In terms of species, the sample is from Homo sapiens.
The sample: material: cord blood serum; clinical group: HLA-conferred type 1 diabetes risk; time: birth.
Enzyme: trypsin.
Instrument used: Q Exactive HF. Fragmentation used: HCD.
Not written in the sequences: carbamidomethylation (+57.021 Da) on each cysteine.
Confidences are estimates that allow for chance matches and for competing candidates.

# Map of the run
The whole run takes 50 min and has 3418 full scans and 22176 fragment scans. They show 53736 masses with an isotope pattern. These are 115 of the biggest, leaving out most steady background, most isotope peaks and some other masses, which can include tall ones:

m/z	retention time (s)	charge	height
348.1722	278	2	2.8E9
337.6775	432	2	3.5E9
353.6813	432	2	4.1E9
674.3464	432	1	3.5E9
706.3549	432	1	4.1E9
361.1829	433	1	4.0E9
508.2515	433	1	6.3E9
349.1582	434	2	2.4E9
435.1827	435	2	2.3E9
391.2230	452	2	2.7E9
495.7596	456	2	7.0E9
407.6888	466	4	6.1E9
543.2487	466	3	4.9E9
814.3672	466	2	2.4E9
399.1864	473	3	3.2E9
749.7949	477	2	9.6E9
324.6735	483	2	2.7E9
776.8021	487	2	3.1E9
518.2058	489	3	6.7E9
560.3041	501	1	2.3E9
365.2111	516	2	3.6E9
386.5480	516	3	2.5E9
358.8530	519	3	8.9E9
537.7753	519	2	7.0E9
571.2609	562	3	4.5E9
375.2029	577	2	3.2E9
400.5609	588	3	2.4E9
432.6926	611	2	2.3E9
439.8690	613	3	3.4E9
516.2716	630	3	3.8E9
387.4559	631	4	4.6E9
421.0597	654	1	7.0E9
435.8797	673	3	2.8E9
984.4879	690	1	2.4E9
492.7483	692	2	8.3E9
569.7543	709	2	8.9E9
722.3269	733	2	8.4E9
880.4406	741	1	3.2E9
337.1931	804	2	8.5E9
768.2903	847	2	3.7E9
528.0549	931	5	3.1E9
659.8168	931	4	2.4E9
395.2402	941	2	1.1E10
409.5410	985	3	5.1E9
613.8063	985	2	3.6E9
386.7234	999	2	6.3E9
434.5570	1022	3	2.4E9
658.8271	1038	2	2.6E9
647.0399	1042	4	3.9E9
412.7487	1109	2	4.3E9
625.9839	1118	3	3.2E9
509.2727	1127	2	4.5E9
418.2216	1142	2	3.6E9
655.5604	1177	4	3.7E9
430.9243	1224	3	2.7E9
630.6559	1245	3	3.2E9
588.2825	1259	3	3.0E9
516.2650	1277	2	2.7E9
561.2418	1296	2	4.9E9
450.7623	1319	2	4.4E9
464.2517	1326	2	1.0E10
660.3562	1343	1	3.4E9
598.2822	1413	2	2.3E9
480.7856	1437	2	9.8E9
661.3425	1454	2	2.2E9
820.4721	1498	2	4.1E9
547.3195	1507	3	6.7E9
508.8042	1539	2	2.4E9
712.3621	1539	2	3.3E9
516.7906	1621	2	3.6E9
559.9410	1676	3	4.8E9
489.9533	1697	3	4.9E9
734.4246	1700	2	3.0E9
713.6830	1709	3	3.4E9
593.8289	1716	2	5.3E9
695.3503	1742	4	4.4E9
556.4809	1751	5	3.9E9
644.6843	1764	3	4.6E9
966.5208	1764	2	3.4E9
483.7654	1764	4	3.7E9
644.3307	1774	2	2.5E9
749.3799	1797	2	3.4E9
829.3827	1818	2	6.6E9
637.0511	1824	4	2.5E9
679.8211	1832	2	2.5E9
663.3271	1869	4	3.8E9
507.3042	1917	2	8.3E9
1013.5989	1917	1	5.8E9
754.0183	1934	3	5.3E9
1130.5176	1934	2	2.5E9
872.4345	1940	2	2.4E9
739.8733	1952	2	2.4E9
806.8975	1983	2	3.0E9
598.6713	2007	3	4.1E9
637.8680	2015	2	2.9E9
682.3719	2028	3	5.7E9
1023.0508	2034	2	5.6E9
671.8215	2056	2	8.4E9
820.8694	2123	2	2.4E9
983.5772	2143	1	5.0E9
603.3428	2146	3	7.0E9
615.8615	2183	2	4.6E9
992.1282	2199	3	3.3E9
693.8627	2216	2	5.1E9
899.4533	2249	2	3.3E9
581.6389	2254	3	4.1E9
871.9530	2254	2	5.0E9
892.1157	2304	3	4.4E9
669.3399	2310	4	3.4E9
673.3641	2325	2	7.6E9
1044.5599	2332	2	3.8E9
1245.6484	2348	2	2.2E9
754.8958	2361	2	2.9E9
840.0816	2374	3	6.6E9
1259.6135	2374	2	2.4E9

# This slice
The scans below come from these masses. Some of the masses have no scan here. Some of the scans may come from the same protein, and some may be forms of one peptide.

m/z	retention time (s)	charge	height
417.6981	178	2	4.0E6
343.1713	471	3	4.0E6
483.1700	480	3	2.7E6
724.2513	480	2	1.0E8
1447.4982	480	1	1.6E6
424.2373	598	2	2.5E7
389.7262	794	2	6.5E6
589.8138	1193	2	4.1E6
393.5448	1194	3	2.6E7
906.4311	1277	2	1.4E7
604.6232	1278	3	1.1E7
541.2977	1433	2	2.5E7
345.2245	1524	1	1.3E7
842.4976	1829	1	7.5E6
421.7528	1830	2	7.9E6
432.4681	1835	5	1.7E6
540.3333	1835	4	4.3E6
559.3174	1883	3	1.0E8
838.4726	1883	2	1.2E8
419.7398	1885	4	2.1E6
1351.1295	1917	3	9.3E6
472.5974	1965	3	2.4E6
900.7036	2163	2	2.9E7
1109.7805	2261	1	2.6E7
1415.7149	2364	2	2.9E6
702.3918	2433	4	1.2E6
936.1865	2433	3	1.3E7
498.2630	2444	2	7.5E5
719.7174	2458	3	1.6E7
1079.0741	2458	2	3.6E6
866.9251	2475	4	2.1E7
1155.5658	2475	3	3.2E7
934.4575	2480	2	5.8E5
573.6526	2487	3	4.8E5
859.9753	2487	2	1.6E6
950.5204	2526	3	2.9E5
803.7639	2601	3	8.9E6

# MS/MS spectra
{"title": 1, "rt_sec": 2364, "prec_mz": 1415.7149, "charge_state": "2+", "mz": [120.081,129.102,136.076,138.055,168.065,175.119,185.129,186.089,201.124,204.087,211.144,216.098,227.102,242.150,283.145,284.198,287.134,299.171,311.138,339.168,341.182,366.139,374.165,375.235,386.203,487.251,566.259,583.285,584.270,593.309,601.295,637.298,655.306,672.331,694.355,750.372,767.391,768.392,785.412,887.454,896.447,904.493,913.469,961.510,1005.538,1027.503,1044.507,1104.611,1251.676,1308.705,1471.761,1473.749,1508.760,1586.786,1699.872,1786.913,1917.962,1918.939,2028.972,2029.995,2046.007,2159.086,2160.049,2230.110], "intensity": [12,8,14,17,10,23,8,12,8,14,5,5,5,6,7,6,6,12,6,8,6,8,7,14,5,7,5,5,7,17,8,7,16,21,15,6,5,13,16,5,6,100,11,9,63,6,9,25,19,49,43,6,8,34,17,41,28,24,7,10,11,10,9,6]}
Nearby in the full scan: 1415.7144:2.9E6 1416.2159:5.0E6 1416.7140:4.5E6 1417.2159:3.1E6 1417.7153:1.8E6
Explained peaks: y1 175.119, y3 375.235, y5 593.309, y6 694.355, y8 904.493, y9 1005.538, y10 1104.611, y11 1251.676, y12 1308.705, y13 1471.761, y14 1586.786, y15 1699.872, y16 1786.913, y17 1917.962, y18 2046.007, y19 2159.086, y20 2230.110, b2 186.089, b3 299.171, b4 386.203, b6 601.295, b7 672.331, b8 785.412, b9 913.469, b10 1044.507, y18-NH3 2028.972, b6-H2O 583.285, b6-NH3 584.270, b7-NH3 655.306, b8-NH3 768.392, b9-NH3 896.447, internal-AL 185.129, internal-LS 201.124, internal-PL 211.144, internal-SQ 216.098, internal-LQ 242.150, internal-SQA 287.134, internal-SSQA 374.165, Imm-F 120.081, Imm-Y 136.076
Top candidate: ANLSSQALQMSLDYGFVTPLTSMSIR
Estimated confidence: 99%
Source protein: Inter-alpha-trypsin inhibitor heavy chain H1 (ITIH1, P19827)

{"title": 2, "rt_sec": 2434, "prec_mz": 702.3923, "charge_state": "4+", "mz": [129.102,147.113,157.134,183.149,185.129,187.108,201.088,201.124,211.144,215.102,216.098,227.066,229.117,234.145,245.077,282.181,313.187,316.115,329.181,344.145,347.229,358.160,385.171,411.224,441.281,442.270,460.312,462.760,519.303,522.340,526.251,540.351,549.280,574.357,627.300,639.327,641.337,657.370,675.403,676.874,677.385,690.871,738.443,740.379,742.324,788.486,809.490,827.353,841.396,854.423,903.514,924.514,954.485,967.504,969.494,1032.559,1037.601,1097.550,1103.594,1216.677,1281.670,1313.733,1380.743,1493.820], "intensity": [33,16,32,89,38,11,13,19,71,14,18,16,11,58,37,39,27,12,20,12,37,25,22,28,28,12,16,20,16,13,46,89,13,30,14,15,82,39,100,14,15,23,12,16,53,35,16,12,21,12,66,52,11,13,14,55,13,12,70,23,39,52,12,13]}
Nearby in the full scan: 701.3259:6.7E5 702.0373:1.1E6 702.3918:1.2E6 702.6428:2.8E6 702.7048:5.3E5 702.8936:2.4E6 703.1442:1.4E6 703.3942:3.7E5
Explained peaks: y1 147.113, y2 234.145, y3 347.229, y4 460.312, y5 574.357, y6 675.403, y7 788.486, y8 903.514, y9 1032.559, y10 1103.594, y11 1216.677, y12 1313.733, y12++ 657.370, b2 185.129, b3 313.187, b4 441.281, b5 540.351, b8 809.490, b9 924.514, b9++ 462.760, b10 1037.601, b10++ 519.303, b12 1281.670, b12++ 641.337, b13 1380.743, b13++ 690.871, b14 1493.820, y1-H2O 129.102, b5-H2O 522.340, a2 157.134, internal-LP-CO 183.149, internal-DV-CO 187.108, internal-AE 201.088, internal-LS 201.124, internal-LP 211.144, internal-DV 215.102, internal-TN 216.098, internal-ED-H2O 227.066, internal-DL 229.117, internal-ED 245.077, internal-PLA 282.181, internal-AED 316.115, internal-ITN 329.181, internal-EDV 344.145, internal-DLE 358.160, internal-PTAD 385.171, internal-PLAE 411.224, internal-PLAED 526.251, internal-PTADLE 627.300
Top candidate: LAQKVPTADLEDVLPLAEDITNILSK
Estimated confidence: 99%
Source protein: Vitamin D-binding protein (GC, P02774)

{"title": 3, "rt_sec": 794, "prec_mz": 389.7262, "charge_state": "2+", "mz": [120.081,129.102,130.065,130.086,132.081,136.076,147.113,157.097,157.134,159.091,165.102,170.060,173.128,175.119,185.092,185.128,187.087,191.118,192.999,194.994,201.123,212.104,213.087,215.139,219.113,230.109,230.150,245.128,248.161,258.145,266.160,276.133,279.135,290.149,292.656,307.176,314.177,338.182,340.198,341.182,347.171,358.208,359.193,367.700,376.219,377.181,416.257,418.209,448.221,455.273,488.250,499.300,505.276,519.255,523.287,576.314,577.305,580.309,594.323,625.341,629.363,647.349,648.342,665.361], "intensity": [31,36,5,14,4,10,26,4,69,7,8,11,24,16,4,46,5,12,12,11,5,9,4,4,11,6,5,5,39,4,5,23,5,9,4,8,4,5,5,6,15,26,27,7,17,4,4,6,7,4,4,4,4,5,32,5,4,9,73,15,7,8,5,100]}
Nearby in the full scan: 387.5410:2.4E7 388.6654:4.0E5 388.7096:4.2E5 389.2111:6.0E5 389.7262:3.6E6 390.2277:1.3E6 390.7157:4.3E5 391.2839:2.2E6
Explained peaks: y1 147.113, y2 248.161, y3 376.219, y4 523.287, y5 594.323, y6 665.361, b2 185.128, y1-H2O 129.102, y1-NH3 130.086, y2-H2O 230.150, y3-H2O 358.208, y3-NH3 359.193, y4-H2O 505.276, y5-H2O 576.314, y6-H2O 647.349, a2 157.134, internal-AF-CO 191.118, internal-AF 219.113, internal-FQ 276.133, internal-AAF 290.149, internal-AFQ 347.171, internal-FQT 377.181, internal-AAFQ 418.209, internal-AFQT 448.221, Imm-F 120.081
Top candidate: IAAFQTK
Estimated confidence: 99%
Source protein: Protein HEG homolog 1 (HEG1, Q9ULI3)

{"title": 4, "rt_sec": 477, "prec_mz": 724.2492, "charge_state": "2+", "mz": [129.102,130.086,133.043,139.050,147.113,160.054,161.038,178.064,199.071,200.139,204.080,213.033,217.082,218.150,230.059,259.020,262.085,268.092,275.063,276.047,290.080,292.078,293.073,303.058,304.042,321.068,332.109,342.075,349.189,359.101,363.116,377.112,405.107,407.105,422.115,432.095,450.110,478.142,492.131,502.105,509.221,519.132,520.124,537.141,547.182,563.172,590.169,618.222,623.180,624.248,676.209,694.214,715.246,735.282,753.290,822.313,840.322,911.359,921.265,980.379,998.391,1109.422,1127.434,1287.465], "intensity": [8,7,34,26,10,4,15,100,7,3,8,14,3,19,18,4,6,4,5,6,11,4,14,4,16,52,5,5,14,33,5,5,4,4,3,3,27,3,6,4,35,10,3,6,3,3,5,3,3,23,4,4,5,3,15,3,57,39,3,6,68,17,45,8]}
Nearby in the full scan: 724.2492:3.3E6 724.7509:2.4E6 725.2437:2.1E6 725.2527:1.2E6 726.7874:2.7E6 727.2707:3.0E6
Explained peaks: y1 147.113, y2 218.150, y3 349.189, y4 509.221, y5 624.248, y6 753.290, y7 840.322, y8 911.359, y9 998.391, y10 1127.434, y11 1287.465, b2 321.068, b3 450.110, b4 537.141, y1-H2O 129.102, y1-NH3 130.086, y2-H2O 200.139, y6-H2O 735.282, y7-H2O 822.313, y9-H2O 980.379, y10-H2O 1109.422, b2-H2O 303.058, b4-H2O 519.132, b5-H2O 590.169, b8-H2O 921.265, a1 133.043, a2 293.073, a3 422.115, prec-H2O++ 715.246, internal-ES-H2O 199.071, internal-ES 217.082, internal-CE-CO 262.085, internal-CE 290.080, internal-CM 292.078, internal-SED 332.109, internal-CES-H2O 359.101, internal-CMA 363.116, internal-CES 377.112, internal-EDC 405.107, internal-DCM 407.105, internal-DCMA 478.142
Top candidate: CCESASEDCMAK
Estimated confidence: 99%
Source protein: Vitamin D-binding protein (GC, P02774)

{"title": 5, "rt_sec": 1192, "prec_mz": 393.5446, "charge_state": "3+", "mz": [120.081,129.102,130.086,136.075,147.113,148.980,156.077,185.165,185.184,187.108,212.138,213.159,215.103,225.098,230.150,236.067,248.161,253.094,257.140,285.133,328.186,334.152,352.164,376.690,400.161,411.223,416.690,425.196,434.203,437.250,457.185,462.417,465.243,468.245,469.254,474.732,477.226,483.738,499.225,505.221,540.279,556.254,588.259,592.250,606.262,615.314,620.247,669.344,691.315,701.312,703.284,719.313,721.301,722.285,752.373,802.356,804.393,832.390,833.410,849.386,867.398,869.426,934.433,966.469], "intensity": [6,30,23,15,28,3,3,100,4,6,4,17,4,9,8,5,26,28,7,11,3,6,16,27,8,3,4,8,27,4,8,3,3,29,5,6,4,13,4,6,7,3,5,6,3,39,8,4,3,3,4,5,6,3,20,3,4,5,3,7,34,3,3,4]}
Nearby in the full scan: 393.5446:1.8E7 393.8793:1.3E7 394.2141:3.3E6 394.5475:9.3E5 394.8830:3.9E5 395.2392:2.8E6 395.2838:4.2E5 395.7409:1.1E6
Explained peaks: y1 147.113, y2 248.161, y3 411.223, y4 468.245, y5 615.314, y6 752.373, y6++ 376.690, y7 867.398, y7++ 434.203, y8 966.469, y8++ 483.738, y9++ 540.279, b2 213.159, y1-H2O 129.102, y1-NH3 130.086, y2-H2O 230.150, y7-H2O 849.386, y7-H2O++ 425.196, y8-H2O++ 474.732, a2 185.165, internal-VD-CO 187.108, internal-VD 215.103, internal-DH-CO 225.098, internal-DH 253.094, internal-HF-CO 257.140, internal-HF 285.133, internal-LVD 328.186, internal-VDH 352.164, internal-DHF 400.161, internal-DHFG 457.185, internal-LVDH 465.243, internal-HFGY 505.221, Imm-F 120.081, Imm-Y 136.075
Top candidate: VLVDHFGYTK
Estimated confidence: 99%
Source protein: Apolipoprotein B-100 (APOB, P04114)

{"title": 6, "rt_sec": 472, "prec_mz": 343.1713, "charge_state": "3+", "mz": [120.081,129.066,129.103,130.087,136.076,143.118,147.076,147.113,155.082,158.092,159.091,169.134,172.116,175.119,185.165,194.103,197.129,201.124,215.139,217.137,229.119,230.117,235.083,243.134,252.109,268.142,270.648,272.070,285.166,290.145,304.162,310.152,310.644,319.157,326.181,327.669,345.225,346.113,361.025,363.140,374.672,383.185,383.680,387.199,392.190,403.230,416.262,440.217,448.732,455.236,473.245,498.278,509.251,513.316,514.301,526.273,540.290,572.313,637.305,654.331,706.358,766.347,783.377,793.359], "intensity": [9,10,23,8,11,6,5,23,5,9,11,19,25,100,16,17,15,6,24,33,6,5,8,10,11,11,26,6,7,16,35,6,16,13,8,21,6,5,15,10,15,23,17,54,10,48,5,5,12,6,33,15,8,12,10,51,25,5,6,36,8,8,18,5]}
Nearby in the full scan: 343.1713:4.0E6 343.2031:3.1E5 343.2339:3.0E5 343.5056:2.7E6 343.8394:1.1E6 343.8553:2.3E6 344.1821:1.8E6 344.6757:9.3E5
Explained peaks: y1 175.119, y2 304.162, y3 403.230, y4 540.290, y4++ 270.648, y5 654.331, y5++ 327.669, y6 783.377, y6++ 392.190, y7++ 448.732, y1-NH3 158.092, y5-NH3 637.305, y5-NH3++ 319.157, y6-NH3 766.347, y6-H2O++ 383.185, y6-NH3++ 383.680, y7-NH3++ 440.217, a2 217.137, internal-VE-CO 201.124, internal-LE-CO 215.139, internal-VE 229.119, internal-LE 243.134, internal-NH 252.109
Top candidate: MLENHVER
Estimated confidence: 99%
Source protein: Inter-alpha-trypsin inhibitor heavy chain H1 (ITIH1, P19827)

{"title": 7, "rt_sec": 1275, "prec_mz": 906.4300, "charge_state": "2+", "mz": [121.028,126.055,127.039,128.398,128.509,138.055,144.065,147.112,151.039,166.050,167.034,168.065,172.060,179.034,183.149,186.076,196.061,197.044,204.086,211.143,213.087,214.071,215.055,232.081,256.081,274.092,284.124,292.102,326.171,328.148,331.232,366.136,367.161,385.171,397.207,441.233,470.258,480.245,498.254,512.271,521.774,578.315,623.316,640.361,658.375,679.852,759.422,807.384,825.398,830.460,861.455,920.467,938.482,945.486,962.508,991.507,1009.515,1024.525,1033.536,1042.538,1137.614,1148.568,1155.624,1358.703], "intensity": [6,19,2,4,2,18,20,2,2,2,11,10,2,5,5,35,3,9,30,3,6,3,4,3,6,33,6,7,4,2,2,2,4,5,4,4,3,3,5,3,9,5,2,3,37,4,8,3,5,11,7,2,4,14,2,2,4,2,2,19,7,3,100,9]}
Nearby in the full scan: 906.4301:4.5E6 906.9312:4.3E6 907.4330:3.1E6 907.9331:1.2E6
Explained peaks: y1 147.112, y3 331.232, y6 658.375, y7 759.422, y8 830.460, y9 945.486, y10 1042.538, y10++ 521.774, b2 211.143, b3 326.171, b4 397.207, b5 498.254, b8 825.398, b9 938.482, b10 1009.515, y6-H2O 640.361, y10-H2O 1024.525, b5-H2O 480.245, b8-H2O 807.384, b9-H2O 920.467, b10-H2O 991.507, a2 183.149, a5 470.258, ox HexNAc fragment 138.055, ox HexNAc fragment 144.065, ox HexNAc-2H2O 168.065, ox HexNAc-H2O 186.076, ox HexNAc 204.086, ox NeuAc-H2O 274.092, ox NeuAc 292.102, ox HexHexNAc 366.136, Y0++ 578.315, Y1++ 679.852, Y0 1155.624, Y1 1358.703, internal-PD 213.087, internal-PDA 284.124, internal-PTE 328.148, internal-PDAT 385.171, internal-PTEL 441.233, internal-PTELA 512.271
Top candidate: LPDATPTELAK, carrying O-linked sugar of composition HexNAc1Hex1NeuAc1 (+656.228 Da) at an undetermined site
Estimated confidence: 90%
Source protein: Vitamin D-binding protein (GC, P02774)

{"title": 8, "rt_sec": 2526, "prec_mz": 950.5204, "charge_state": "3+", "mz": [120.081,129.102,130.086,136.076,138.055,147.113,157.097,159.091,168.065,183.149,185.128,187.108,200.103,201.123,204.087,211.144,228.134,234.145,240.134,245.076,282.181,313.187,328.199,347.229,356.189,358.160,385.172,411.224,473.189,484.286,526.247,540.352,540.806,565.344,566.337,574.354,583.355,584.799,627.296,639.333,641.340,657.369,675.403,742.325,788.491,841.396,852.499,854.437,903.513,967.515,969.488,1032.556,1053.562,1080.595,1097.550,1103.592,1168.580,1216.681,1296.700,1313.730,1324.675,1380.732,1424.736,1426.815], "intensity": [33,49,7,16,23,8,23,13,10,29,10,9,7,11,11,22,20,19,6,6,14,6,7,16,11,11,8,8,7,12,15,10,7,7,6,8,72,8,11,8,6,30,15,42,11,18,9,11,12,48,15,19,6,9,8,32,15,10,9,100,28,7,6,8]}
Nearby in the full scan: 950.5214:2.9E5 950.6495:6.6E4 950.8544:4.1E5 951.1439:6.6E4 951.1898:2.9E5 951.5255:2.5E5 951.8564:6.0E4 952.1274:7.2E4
Relative to scan 2, the neutral mass is about 43.00 Da heavier. Shared peaks include that scan's y6, y7, y8, y9, y10, y11, y12 and y12++. Moved by the same mass: that scan's b2 to 228.134, b3 to 356.189, b4 to 484.286, b5 to 583.355, b8 to 852.499.
Explained peaks: y1 147.113, y2 234.145, y3 347.229, y5 574.354, y6 675.403, y7 788.491, y8 903.513, y9 1032.556, y10 1103.592, y11 1216.681, y12 1313.730, y12++ 657.369, y13 1426.815, b1 157.097, b2 228.134, b3 356.189, b4 484.286, b5 583.355, b8 852.499, b9 967.515, b10 1080.595, b10++ 540.806, b12 1324.675, y1-NH3 130.086, y12-NH3 1296.700, b5-H2O 565.344, a1 129.102, a3 328.199, internal-LP-CO 183.149, internal-LA 185.128, internal-AQ 200.103, internal-LS 201.123, internal-LP 211.144, internal-ED 245.076, internal-PLA 282.181, internal-DLE 358.160, internal-PTAD 385.172, internal-PLAE 411.224, internal-DLED 473.189, internal-PLAED 526.247, internal-PTADLE 627.296, internal-PLAEDI 639.333
Top candidate: (+43.01)-LAQKVPTADLEDVLPLAEDITNILSK
Estimated confidence: 90%
Source protein: Vitamin D-binding protein (GC, P02774)

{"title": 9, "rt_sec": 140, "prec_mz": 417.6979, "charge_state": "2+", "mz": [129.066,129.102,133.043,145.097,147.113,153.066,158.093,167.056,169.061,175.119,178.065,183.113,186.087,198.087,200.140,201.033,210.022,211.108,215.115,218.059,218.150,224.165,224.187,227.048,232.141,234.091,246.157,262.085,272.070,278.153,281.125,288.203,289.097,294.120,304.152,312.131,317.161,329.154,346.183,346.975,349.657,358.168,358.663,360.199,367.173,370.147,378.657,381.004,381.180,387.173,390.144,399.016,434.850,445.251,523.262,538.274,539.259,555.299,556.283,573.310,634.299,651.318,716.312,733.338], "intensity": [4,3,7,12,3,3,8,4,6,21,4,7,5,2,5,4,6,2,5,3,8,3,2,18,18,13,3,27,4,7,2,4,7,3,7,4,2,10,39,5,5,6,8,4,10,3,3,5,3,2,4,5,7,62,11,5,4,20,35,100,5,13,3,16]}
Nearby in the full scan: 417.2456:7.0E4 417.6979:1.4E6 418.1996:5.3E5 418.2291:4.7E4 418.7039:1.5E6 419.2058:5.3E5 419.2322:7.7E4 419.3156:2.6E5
Explained peaks: y1 175.119, y2 232.141, y3 346.183, y4 445.251, y5 573.310, y6 733.338, y6++ 367.173, b2 262.085, b3 390.144, y1-NH3 158.093, y2-NH3 215.115, y3-NH3 329.154, y5-NH3 556.283, y6-NH3 716.312, y6-NH3++ 358.663, a2 234.091, internal-CQ 289.097, Imm-C(cam) 133.043
Top candidate: TCQVNGR
Estimated confidence: 99%
Source protein: Complement factor B (CFB, P00751)

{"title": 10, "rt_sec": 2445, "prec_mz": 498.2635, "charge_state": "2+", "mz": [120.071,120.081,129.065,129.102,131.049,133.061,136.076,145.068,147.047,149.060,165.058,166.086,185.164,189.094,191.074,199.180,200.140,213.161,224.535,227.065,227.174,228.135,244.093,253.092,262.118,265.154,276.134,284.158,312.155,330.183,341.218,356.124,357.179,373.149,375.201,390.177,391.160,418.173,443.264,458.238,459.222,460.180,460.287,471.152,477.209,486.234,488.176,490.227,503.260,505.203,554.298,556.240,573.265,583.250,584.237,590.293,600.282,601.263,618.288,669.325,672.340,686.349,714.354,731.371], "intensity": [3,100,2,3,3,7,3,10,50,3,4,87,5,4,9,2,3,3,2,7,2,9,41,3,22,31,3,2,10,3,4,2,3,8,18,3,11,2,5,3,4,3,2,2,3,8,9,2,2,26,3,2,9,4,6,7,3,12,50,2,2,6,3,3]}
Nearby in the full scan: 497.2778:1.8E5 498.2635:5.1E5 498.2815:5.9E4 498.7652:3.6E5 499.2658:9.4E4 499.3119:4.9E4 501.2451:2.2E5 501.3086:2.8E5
Explained peaks: y1 166.086, y2 265.154, b2 244.093, b3 391.160, b4 505.203, b5 618.288, b6 731.371, b2-NH3 227.065, b3-H2O 373.149, b4-NH3 488.176, b5-H2O 600.282, b5-NH3 601.263, a4 477.209, a5 590.293, internal-IV-CO 185.164, internal-LI-CO 199.180, internal-NL-CO 200.140, internal-IV 213.161, internal-LI 227.174, internal-NL 228.135, internal-FN 262.118, internal-QF 276.134, internal-NLI 341.218, internal-FNL 375.201, internal-QFN 390.177, internal-QFNL 503.260, Imm-F 120.081
Top candidate: DQFNLIVF
Estimated confidence: 99%
Source protein: Inter-alpha-trypsin inhibitor heavy chain H4 (ITIH4, Q14624)

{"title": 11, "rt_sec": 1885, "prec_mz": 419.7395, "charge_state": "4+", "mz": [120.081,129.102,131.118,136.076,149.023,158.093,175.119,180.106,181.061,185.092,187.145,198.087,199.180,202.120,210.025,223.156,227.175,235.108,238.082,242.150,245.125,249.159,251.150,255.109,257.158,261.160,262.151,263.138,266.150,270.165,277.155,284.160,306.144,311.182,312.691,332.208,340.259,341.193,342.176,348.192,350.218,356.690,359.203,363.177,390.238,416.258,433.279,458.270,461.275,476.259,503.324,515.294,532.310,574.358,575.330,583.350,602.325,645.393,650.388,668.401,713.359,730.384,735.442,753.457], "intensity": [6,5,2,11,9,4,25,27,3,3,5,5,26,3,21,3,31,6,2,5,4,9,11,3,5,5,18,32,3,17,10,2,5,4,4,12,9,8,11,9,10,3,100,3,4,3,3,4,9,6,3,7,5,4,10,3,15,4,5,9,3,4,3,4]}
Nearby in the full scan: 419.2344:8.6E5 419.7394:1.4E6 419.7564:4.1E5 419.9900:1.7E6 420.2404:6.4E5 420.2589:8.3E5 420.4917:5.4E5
Explained peaks: y1 175.119, y2 262.151, y3 359.203, y3++ 180.106, y4 458.270, y5 515.294, y6 602.325, y7 730.384, b2 227.175, b3 340.259, b4 503.324, b5 574.358, b6 645.393, y1-NH3 158.093, y2-NH3 245.125, y3-H2O 341.193, y3-NH3 342.176, y7-NH3 713.359, y7-H2O++ 356.690, a2 199.180, internal-PS 185.092, internal-YA 235.108, internal-LQ 242.150, internal-IY-CO 249.159, internal-VPS-H2O 266.150, internal-IY 277.155, internal-VPS 284.160, internal-YAA 306.144, internal-IYA 348.192, internal-LIY 390.238, internal-LIYA 461.275, Imm-Y 136.076
Top candidate: LLIYAASTLQSGVPSR
Estimated confidence: 99%
Source protein: Immunoglobulin kappa variable 1-27 (IGKV1-27, A0A075B6S5) (or a close relative)

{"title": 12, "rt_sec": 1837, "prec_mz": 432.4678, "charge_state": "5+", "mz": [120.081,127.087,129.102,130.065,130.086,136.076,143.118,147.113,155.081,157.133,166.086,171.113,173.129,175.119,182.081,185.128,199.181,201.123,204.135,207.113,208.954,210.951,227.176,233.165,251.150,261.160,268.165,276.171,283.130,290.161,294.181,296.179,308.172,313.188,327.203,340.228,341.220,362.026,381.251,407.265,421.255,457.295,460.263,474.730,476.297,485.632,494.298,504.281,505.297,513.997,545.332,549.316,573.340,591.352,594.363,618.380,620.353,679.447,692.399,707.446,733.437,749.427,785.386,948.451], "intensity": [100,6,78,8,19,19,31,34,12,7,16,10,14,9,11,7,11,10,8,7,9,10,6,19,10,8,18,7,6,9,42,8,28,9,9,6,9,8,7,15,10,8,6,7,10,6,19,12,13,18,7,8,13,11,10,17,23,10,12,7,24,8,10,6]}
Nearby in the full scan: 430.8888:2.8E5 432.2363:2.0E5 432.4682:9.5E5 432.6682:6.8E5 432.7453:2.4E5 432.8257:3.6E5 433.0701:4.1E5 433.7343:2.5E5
Explained peaks: y1 147.113, y2 294.181, y3 407.265, y3++ 204.135, y4 494.298, y5 591.352, y5++ 296.179, b2 171.113, b3 308.172, b4 421.255, b5 549.316, b6 620.353, b7 733.437, b11++ 594.363, b14+++ 485.632, y1-H2O 129.102, y1-NH3 130.086, y2-H2O 276.171, y5-H2O 573.340, b3-H2O 290.161, a2 143.118, internal-PG-CO 127.087, internal-PG 155.081, internal-AL-CO 157.133, internal-SL-CO 173.129, internal-AL 185.128, internal-LL-CO 199.181, internal-SL 201.123, internal-LL 227.176, internal-LF-CO 233.165, internal-LH 251.150, internal-LF 261.160, internal-PGL 268.165, internal-LQA 313.188, internal-KPT 327.203, internal-PGLL 381.251, Imm-F 120.081
Top candidate: GLHLQALKPTKPGLLPSLFK
Estimated confidence: 99%
Source protein: Protein Z-dependent protease inhibitor (SERPINA10, Q9UK55)

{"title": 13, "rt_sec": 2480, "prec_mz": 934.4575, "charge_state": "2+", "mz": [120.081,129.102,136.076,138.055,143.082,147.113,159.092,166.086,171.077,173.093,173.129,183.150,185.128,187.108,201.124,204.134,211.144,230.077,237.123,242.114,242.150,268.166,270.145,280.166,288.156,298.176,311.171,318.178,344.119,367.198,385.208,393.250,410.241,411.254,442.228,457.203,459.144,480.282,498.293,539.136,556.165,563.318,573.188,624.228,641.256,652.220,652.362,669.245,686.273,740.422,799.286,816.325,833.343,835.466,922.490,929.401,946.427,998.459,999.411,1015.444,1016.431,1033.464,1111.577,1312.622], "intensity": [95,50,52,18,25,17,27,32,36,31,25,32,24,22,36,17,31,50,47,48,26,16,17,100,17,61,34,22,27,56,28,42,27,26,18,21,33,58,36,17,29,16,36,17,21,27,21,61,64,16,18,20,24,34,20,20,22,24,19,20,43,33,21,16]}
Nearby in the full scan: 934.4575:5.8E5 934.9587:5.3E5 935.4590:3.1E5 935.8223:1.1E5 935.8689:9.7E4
Explained peaks: y1 166.086, y2 237.123, y8 835.466, y9 922.490, b2 230.077, b3 344.119, b4 459.144, b5 573.188, b6 686.273, b7 833.343, b8 946.427, b9 1033.464, b5-NH3 556.165, b6-NH3 669.245, b7-NH3 816.325, b8-NH3 929.401, b9-H2O 1015.444, b9-NH3 1016.431, b12-H2O 1312.622, internal-SIS-H2O 270.145, internal-LSP-H2O 280.166, internal-SIS 288.156, internal-LSP 298.176, internal-SPLS 385.208, internal-NDNI 457.203, internal-PLSIS 498.293, Imm-F 120.081
Top candidate: NDNDNIFLSPLSISTAF
Estimated confidence: 99%
Source protein: Antithrombin-III (SERPINC1, P01008)

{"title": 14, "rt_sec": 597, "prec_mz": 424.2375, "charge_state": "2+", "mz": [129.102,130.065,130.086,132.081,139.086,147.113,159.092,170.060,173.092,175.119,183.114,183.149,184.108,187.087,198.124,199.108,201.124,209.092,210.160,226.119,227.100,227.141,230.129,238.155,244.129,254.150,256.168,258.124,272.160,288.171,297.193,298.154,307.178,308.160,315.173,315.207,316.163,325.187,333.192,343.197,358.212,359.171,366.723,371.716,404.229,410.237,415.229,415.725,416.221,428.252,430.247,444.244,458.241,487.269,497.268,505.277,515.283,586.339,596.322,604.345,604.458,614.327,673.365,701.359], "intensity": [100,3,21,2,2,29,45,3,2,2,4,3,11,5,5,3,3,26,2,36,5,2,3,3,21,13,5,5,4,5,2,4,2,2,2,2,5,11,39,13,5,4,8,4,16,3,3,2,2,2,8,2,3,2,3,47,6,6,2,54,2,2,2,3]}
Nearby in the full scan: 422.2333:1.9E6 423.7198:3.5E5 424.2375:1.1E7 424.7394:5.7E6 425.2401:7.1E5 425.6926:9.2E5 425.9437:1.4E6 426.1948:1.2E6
Explained peaks: y1 147.113, y2 333.192, y3 404.229, y4 505.277, y5 604.345, y6++ 366.723, b2 244.129, b3 343.197, b4 444.244, b5 515.283, b6 701.359, y1-H2O 129.102, y1-NH3 130.086, y2-NH3 316.163, y4-H2O 487.269, y5-H2O 586.339, y6-NH3++ 358.212, b2-H2O 226.119, b2-NH3 227.100, b3-H2O 325.187, b5-H2O 497.268, a6 673.365, prec-H2O++ 415.229, prec-NH3++ 415.725, internal-TA 173.092, internal-VT-H2O 183.114, internal-VT 201.124, internal-AW-CO 230.129, internal-VTA-H2O 254.150, internal-AW 258.124, internal-VTA 272.160, internal-TAW 359.171, internal-VTAW 458.241, Imm-W 159.092
Top candidate: DKVTAWK
Estimated confidence: 99%
Source protein: Inter-alpha-trypsin inhibitor heavy chain H1 (ITIH1, P19827)

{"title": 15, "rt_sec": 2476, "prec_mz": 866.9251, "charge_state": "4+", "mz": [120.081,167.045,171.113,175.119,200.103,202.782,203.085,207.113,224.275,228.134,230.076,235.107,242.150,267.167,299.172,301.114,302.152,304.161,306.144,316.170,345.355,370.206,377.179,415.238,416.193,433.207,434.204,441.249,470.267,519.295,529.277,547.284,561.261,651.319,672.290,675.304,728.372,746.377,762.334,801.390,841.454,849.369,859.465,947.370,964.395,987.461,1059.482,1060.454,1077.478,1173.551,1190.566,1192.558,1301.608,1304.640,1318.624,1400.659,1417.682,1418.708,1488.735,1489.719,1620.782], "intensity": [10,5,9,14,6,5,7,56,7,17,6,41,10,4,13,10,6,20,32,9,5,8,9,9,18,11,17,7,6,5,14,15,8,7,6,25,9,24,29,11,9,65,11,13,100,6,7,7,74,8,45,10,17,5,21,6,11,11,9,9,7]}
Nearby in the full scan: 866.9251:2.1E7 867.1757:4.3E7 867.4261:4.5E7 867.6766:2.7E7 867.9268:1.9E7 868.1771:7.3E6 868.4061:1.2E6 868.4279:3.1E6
Explained peaks: y1 175.119, y2 304.161, y3 433.207, y4 561.261, y5 675.304, y6 762.334, y7 849.369, y8 964.395, y9 1077.478, y10 1190.566, y11 1318.624, y12 1417.682, y13 1488.735, b2 235.107, b3 306.144, b4 377.179, b5 434.204, b6 547.284, b8 746.377, b9 859.465, y8-NH3 947.370, y9-H2O 1059.482, y9-NH3 1060.454, y10-NH3 1173.551, y11-NH3 1301.608, y12-NH3 1400.659, y14-H2O++ 801.390, b5-H2O 416.193, b6-H2O 529.277, b8-H2O 728.372, b9-H2O 841.454, a2 207.113, a6 519.295, internal-GI 171.113, internal-QA 200.103, internal-AM 203.085, internal-NI 228.134, internal-ND 230.076, internal-IQ 242.150, internal-GIQ 299.172, internal-NDA 301.114, internal-MAV 302.152, internal-AML 316.170, internal-AGIQ 370.206, internal-LMAV 415.238, Imm-F 120.081
Top candidate: SFAAGIQALGGTNINDAMLMAVQLLDSSNQEER
Estimated confidence: 99%
Source protein: Inter-alpha-trypsin inhibitor heavy chain H4 (ITIH4, Q14624)

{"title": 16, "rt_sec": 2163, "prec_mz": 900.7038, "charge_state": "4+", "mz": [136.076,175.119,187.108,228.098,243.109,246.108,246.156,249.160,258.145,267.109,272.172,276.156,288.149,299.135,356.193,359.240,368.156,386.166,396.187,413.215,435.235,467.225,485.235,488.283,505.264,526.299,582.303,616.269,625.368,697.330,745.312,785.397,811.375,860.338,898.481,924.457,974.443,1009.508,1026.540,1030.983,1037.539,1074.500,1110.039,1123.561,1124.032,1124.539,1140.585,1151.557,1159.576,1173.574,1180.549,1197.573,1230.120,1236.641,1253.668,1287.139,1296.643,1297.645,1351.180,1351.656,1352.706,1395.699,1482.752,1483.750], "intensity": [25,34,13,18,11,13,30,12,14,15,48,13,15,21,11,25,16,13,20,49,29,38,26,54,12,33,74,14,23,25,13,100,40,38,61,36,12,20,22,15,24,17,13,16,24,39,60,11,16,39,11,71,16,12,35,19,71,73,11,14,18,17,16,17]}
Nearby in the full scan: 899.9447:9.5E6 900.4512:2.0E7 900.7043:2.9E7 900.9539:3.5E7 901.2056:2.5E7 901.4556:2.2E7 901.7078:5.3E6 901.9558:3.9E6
Explained peaks: y2 276.156, y3++ 187.108, y10 1140.585, y15++ 924.457, y2-H2O 258.145, y10-NH3 1123.561, b7-H2O 745.312
Top candidate: ESATITCLVTGFSPADVFVQWM(+15.99)QRGEPLSPEK isolated at M+3
Estimated confidence: 25%
Alternatives: ESATITCLVTGFSPADVFVQW(+15.99)MQRGEPLSPEK isolated at M+3 [10%]
Source protein: Immunoglobulin mu heavy chain (P0DOX6), if the peptide is right

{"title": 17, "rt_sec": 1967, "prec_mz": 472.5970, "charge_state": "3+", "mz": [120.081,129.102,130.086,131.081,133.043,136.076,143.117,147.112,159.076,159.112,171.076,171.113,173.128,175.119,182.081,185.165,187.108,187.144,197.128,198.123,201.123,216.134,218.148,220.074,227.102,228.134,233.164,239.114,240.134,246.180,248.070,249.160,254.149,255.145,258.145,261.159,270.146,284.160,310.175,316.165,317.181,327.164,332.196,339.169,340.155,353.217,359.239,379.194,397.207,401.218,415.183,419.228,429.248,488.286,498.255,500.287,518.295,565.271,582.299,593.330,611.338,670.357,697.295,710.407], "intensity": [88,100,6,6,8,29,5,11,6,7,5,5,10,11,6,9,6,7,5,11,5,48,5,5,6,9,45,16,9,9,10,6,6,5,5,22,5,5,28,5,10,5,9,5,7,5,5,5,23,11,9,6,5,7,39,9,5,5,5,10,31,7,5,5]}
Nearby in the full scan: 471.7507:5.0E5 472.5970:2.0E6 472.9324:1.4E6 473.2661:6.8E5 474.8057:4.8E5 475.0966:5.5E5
Explained peaks: y1 182.081, y2 310.175, y3 397.207, y4 498.255, y5 611.338, y6 710.407, b2 261.159, b3 332.196, b4 419.228, b5 518.295, y3-H2O 379.194, y5-H2O 593.330, b4-H2O 401.218, b5-H2O 500.287, a2 233.164, internal-AS-CO 131.081, internal-AS 159.076, internal-SV-CO 159.112, internal-TV-CO 173.128, internal-SV 187.108, internal-SK-H2O 198.123, internal-TV 201.123, internal-SK 216.134, internal-ASV-H2O 240.134, internal-ASV 258.145, internal-TSK 317.181, Imm-F 120.081, Imm-Y 136.076
Top candidate: FLASVSTVLTSKY
Estimated confidence: 99%
Source protein: Hemoglobin subunit alpha (HBA1, P69905) (or a close relative)

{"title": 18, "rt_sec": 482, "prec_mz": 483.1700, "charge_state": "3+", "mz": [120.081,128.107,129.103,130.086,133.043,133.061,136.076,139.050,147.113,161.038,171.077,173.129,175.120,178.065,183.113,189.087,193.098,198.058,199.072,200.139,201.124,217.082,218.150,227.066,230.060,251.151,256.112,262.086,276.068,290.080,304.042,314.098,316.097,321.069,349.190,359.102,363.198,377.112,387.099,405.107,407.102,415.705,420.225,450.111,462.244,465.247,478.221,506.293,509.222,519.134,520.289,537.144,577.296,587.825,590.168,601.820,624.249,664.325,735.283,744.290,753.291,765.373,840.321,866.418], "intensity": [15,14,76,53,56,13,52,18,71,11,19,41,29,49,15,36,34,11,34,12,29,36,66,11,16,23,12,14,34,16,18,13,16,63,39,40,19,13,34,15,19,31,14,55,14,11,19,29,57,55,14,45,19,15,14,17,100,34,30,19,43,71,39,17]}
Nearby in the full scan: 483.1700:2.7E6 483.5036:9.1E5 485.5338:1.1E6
The same neutral mass as scan 4, at another charge and at about the same time. The peaks in common include scan 4's b4, y1, y2, y3, y4, y5, y6 and y7.
Explained peaks: y1 147.113, y2 218.150, y3 349.190, y4 509.222, y5 624.249, y6 753.291, y7 840.321, b2 321.069, b3 450.111, b4 537.144, y1-H2O 129.103, y1-NH3 130.086, y2-H2O 200.139, y2-NH3 201.124, y6-H2O 735.283, b4-H2O 519.134, b5-H2O 590.168, a1 133.043, internal-ES-CO 189.087, internal-ES-H2O 199.072, internal-ES 217.082, internal-CE-CO 262.086, internal-CE 290.080, internal-CES-H2O 359.102, internal-CES 377.112, internal-EDC-H2O 387.099, internal-EDC 405.107
Top candidate: CCESASEDCMAK
Estimated confidence: 99%
Source protein: Vitamin D-binding protein (GC, P02774)

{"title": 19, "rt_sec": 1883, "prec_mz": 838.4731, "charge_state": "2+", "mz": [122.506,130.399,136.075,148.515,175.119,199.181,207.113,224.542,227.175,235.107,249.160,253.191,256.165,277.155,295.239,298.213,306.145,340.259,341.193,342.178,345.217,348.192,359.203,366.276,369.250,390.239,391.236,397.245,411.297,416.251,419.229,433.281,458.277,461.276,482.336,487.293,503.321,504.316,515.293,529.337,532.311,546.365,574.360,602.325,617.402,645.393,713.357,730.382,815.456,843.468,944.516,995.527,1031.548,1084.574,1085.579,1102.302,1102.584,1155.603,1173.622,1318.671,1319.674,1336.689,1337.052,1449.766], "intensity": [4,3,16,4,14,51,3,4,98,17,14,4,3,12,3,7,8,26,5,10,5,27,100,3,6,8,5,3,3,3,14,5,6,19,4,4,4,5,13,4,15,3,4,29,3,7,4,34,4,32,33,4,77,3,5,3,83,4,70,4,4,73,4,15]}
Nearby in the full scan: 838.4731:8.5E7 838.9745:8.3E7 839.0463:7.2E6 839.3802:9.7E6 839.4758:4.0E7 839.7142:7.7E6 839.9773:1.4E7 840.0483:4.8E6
Same neutral mass as scan 11, at another charge and at about the same time. The peaks in common include scan 11's b5, b6, y1, y3, y4, y5, y6 and y7.
Explained peaks: y1 175.119, y3 359.203, y4 458.277, y5 515.293, y6 602.325, y7 730.382, y8 843.468, y9 944.516, y10 1031.548, y11 1102.584, y12 1173.622, y13 1336.689, y14 1449.766, b2 227.175, b3 340.259, b4 503.321, b5 574.360, b6 645.393, y3-H2O 341.193, y3-NH3 342.178, y7-NH3 713.357, y11-H2O 1084.574, y12-H2O 1155.603, y13-H2O 1318.671, a2 199.181, a5 546.365, a6 617.402, internal-YA-CO 207.113, internal-YA 235.107, internal-IY-CO 249.160, internal-IY 277.155, internal-YAA 306.145, internal-IYA 348.192, internal-LIY 390.239, internal-IYAA 419.229, internal-LIYA 461.276, Imm-Y 136.075, y13-H2O isotope 1319.674
Top candidate: LLIYAASTLQSGVPSR
Estimated confidence: 99%
Source protein: Immunoglobulin kappa variable 1-27 (IGKV1-27, A0A075B6S5) (or a close relative)

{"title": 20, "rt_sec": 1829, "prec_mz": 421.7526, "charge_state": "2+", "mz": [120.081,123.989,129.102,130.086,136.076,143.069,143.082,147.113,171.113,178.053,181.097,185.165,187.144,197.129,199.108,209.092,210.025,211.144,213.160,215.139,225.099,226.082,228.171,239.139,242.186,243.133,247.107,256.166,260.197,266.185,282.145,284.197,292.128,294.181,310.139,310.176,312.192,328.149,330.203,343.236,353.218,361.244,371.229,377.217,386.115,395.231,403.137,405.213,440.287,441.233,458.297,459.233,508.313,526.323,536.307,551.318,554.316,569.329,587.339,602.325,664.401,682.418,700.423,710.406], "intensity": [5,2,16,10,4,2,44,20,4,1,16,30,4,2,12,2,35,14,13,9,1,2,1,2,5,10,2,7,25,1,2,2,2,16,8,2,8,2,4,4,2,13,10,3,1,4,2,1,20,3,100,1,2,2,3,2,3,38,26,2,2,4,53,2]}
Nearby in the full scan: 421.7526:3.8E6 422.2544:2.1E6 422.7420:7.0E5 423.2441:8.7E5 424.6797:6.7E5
Explained peaks: y1 147.113, y2 260.197, y3 361.244, y4 458.297, y5 587.339, y6 700.423, b1 143.082, b2 256.166, y1-H2O 129.102, y1-NH3 130.086, y2-H2O 242.186, y3-H2O 343.236, y4-H2O 440.287, y5-H2O 569.329, y6-H2O 682.418, a2 228.171, internal-PT-CO 171.113, internal-PT-H2O 181.097, internal-TL-CO 187.144, internal-TL-H2O 197.129, internal-PT 199.108, internal-TL 215.139, internal-LE 243.133, internal-PTL-H2O 294.181, internal-EPT-H2O 310.139, internal-PTL 312.192, internal-EPT 328.149, internal-LEPT 441.233
Top candidate: (+43.01)-VLEPTLK
Estimated confidence: 90%
Source protein: Vitamin D-binding protein (GC, P02774)

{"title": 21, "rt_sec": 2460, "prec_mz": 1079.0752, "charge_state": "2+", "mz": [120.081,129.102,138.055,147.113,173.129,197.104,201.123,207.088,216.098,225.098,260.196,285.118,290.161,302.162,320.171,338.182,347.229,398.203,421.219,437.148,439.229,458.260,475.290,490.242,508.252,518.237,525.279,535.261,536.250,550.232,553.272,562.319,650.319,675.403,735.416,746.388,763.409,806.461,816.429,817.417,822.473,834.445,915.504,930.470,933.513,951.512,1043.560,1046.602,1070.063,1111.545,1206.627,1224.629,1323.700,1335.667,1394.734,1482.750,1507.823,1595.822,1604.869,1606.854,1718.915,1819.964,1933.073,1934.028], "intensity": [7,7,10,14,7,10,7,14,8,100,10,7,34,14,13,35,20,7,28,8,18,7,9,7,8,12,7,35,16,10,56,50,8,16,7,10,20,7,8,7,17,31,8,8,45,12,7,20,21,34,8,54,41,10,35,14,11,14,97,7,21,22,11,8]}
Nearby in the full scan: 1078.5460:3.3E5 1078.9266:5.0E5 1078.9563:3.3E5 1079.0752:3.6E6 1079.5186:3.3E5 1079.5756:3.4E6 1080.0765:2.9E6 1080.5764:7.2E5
Explained peaks: y1 147.113, y2 260.196, y3 347.229, y4 475.290, y5 562.319, y6 675.403, y7 822.473, y8 951.512, y9 1111.545, y10 1224.629, y11 1323.700, y12 1394.734, y13 1507.823, y14 1604.869, y15 1718.915, y16 1819.964, b2 225.098, b3 338.182, b4 439.229, b5 553.272, b6 650.319, b7 763.409, b8 834.445, b9 933.513, b10 1046.602, b11 1206.627, b12 1335.667, b13 1482.750, b14 1595.822, y1-H2O 129.102, y4-NH3 458.260, b2-H2O 207.088, b3-H2O 320.171, b4-H2O 421.219, b5-H2O 535.261, b5-NH3 536.250, b7-NH3 746.388, b8-H2O 816.429, b8-NH3 817.417, b9-H2O 915.504, a2 197.104, a5 525.279, a7 735.416, prec-H2O++ 1070.063, internal-SI-CO 173.129, internal-SI 201.123, internal-TN 216.098, internal-CEF 437.148, internal-LCEF 550.232, Imm-F 120.081
Top candidate: HSITNPLAVLCEFISQSIK
Estimated confidence: 99%
Source protein: Apolipoprotein B-100 (APOB, P04114)

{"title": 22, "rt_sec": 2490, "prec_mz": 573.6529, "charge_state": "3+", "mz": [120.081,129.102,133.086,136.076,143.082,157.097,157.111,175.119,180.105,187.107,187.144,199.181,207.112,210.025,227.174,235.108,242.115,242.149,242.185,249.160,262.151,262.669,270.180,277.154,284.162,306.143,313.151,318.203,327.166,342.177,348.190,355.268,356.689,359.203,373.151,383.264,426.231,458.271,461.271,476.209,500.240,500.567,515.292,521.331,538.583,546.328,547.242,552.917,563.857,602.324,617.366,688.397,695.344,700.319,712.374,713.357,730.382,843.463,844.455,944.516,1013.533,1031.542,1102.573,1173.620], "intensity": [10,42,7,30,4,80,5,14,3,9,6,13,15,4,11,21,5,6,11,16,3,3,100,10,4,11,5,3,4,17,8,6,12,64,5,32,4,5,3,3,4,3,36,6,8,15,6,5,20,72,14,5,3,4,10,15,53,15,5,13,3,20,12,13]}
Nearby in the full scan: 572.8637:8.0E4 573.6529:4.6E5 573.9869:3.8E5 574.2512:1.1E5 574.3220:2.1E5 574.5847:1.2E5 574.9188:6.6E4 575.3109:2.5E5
Against scan 19, the neutral mass is about 43.01 Da heavier. Recurring here: that scan's y5, y6, y7, y8, y9, y10, y11 and y12. Shifted by that mass: scan 19's b2 to 270.180, b3 to 383.264, b4 to 546.328, b5 to 617.366, b6 to 688.397.
Explained peaks: y1 175.119, y2 262.151, y3 359.203, y3++ 180.105, y4 458.271, y5 515.292, y6 602.324, y7 730.382, y8 843.463, y9 944.516, y10 1031.542, y11 1102.573, y12 1173.620, b1 157.097, b2 270.180, b3 383.264, b4 546.328, b5 617.366, b6 688.397, y3-NH3 342.177, y7-H2O 712.374, y7-NH3 713.357, y7-H2O++ 356.689, y10-H2O 1013.533, a1 129.102, a2 242.185, a3 355.268, internal-AA 143.082, internal-LI-CO 199.181, internal-YA-CO 207.112, internal-LI 227.174, internal-YA 235.108, internal-LQ 242.149, internal-IY-CO 249.160, internal-IY 277.154, internal-VPS 284.162, internal-YAA 306.143, internal-IYA 348.190, internal-LIYA 461.271, Imm-Y 136.076
Top candidate: (+43.01)-LLIYAASTLQSGVPSR
Estimated confidence: 90%
Source protein: Immunoglobulin kappa variable 1-27 (IGKV1-27, A0A075B6S5) (or a close relative)

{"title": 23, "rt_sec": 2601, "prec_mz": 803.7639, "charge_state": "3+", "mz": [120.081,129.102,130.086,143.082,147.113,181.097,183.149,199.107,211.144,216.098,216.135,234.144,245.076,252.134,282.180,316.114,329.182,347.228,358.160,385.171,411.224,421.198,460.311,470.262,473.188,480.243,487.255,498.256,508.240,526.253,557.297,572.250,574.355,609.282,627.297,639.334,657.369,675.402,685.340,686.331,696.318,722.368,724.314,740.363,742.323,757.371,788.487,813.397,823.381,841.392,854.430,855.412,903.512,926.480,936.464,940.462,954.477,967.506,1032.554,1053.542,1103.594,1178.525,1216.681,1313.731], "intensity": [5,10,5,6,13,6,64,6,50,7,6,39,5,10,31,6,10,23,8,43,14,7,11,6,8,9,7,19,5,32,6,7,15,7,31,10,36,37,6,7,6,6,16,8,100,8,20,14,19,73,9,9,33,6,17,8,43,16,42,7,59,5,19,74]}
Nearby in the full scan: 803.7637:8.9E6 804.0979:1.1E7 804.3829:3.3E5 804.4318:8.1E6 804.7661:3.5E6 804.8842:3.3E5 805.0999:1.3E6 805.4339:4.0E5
Explained peaks: no assignments
Top candidate: no peptide assigned

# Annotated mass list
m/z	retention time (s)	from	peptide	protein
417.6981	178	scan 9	TCQVNGR	CFB
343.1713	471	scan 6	MLENHVER	ITIH1
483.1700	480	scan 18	CCESASEDCMAK	GC
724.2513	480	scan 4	CCESASEDCMAK	GC
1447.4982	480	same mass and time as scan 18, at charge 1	CCESASEDCMAK	GC
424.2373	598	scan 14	DKVTAWK	ITIH1
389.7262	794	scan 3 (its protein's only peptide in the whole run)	IAAFQTK	HEG1 (rests on one peptide)
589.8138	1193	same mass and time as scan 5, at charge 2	VLVDHFGYTK	APOB
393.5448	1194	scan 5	VLVDHFGYTK	APOB
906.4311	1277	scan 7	LPDATPTELAK, carrying O-linked sugar of composition HexNAc1Hex1NeuAc1 (+656.228 Da) at an undetermined site	GC
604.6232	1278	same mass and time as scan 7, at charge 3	LPDATPTELAK + O-linked sugar of composition HexNAc1Hex1NeuAc1 (+656.228 Da) (site open)	GC
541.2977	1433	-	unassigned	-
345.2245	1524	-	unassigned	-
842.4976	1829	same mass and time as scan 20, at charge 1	(+43.01)-VLEPTLK	GC
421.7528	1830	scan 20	(+43.01)-VLEPTLK	GC
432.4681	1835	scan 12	GLHLQALKPTKPGLLPSLFK	SERPINA10
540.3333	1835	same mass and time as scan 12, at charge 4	GLHLQALKPTKPGLLPSLFK	SERPINA10
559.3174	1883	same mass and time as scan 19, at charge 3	LLIYAASTLQSGVPSR	IGKV1-27 (or a close relative)
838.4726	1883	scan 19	LLIYAASTLQSGVPSR	IGKV1-27 (or a close relative)
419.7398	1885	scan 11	LLIYAASTLQSGVPSR	IGKV1-27 (or a close relative)
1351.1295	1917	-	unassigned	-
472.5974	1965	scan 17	FLASVSTVLTSKY	HBA1 (or a close relative)
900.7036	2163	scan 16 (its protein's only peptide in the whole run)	ESATITCLVTGFSPADVFVQWM(+15.99)QRGEPLSPEK isolated at M+3 (only a guess)	Immunoglobulin mu heavy chain (P0DOX6), if the peptide is right (rests on one peptide)
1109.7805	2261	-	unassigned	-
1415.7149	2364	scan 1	ANLSSQALQMSLDYGFVTPLTSMSIR	ITIH1
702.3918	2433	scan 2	LAQKVPTADLEDVLPLAEDITNILSK	GC
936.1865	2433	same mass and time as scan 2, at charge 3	LAQKVPTADLEDVLPLAEDITNILSK	GC
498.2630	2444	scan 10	DQFNLIVF	ITIH4
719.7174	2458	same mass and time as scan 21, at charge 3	HSITNPLAVLCEFISQSIK	APOB
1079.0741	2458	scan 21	HSITNPLAVLCEFISQSIK	APOB
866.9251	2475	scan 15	SFAAGIQALGGTNINDAMLMAVQLLDSSNQEER	ITIH4
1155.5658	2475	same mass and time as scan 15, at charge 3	SFAAGIQALGGTNINDAMLMAVQLLDSSNQEER	ITIH4
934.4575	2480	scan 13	NDNDNIFLSPLSISTAF	SERPINC1
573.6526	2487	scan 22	(+43.01)-LLIYAASTLQSGVPSR	IGKV1-27 (or a close relative)
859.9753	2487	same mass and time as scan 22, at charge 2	(+43.01)-LLIYAASTLQSGVPSR	IGKV1-27 (or a close relative)
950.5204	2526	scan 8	(+43.01)-LAQKVPTADLEDVLPLAEDITNILSK	GC
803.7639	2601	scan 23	unassigned	-

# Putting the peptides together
- Scans 1, 6 and 14: 3 peptides of Inter-alpha-trypsin inhibitor heavy chain H1 (ITIH1, P19827). These scans cover residues 115-121, 557-564 and 587-612 of its 911 residues.
- Scans 2, 4, 7, 8, 18 and 20: 4 peptides of Vitamin D-binding protein (GC, P02774). These scans cover residues 239-276, 364-370 and 430-440 of its 474 residues.
- Scans 5 and 21: 2 peptides of Apolipoprotein B-100 (APOB, P04114). These scans cover residues 733-742 and 3184-3202 of its 4563 residues.
- Scans 10 and 15: 2 peptides of Inter-alpha-trypsin inhibitor heavy chain H4 (ITIH4, Q14624). These scans cover residues 308-315 and 339-371 of its 930 residues.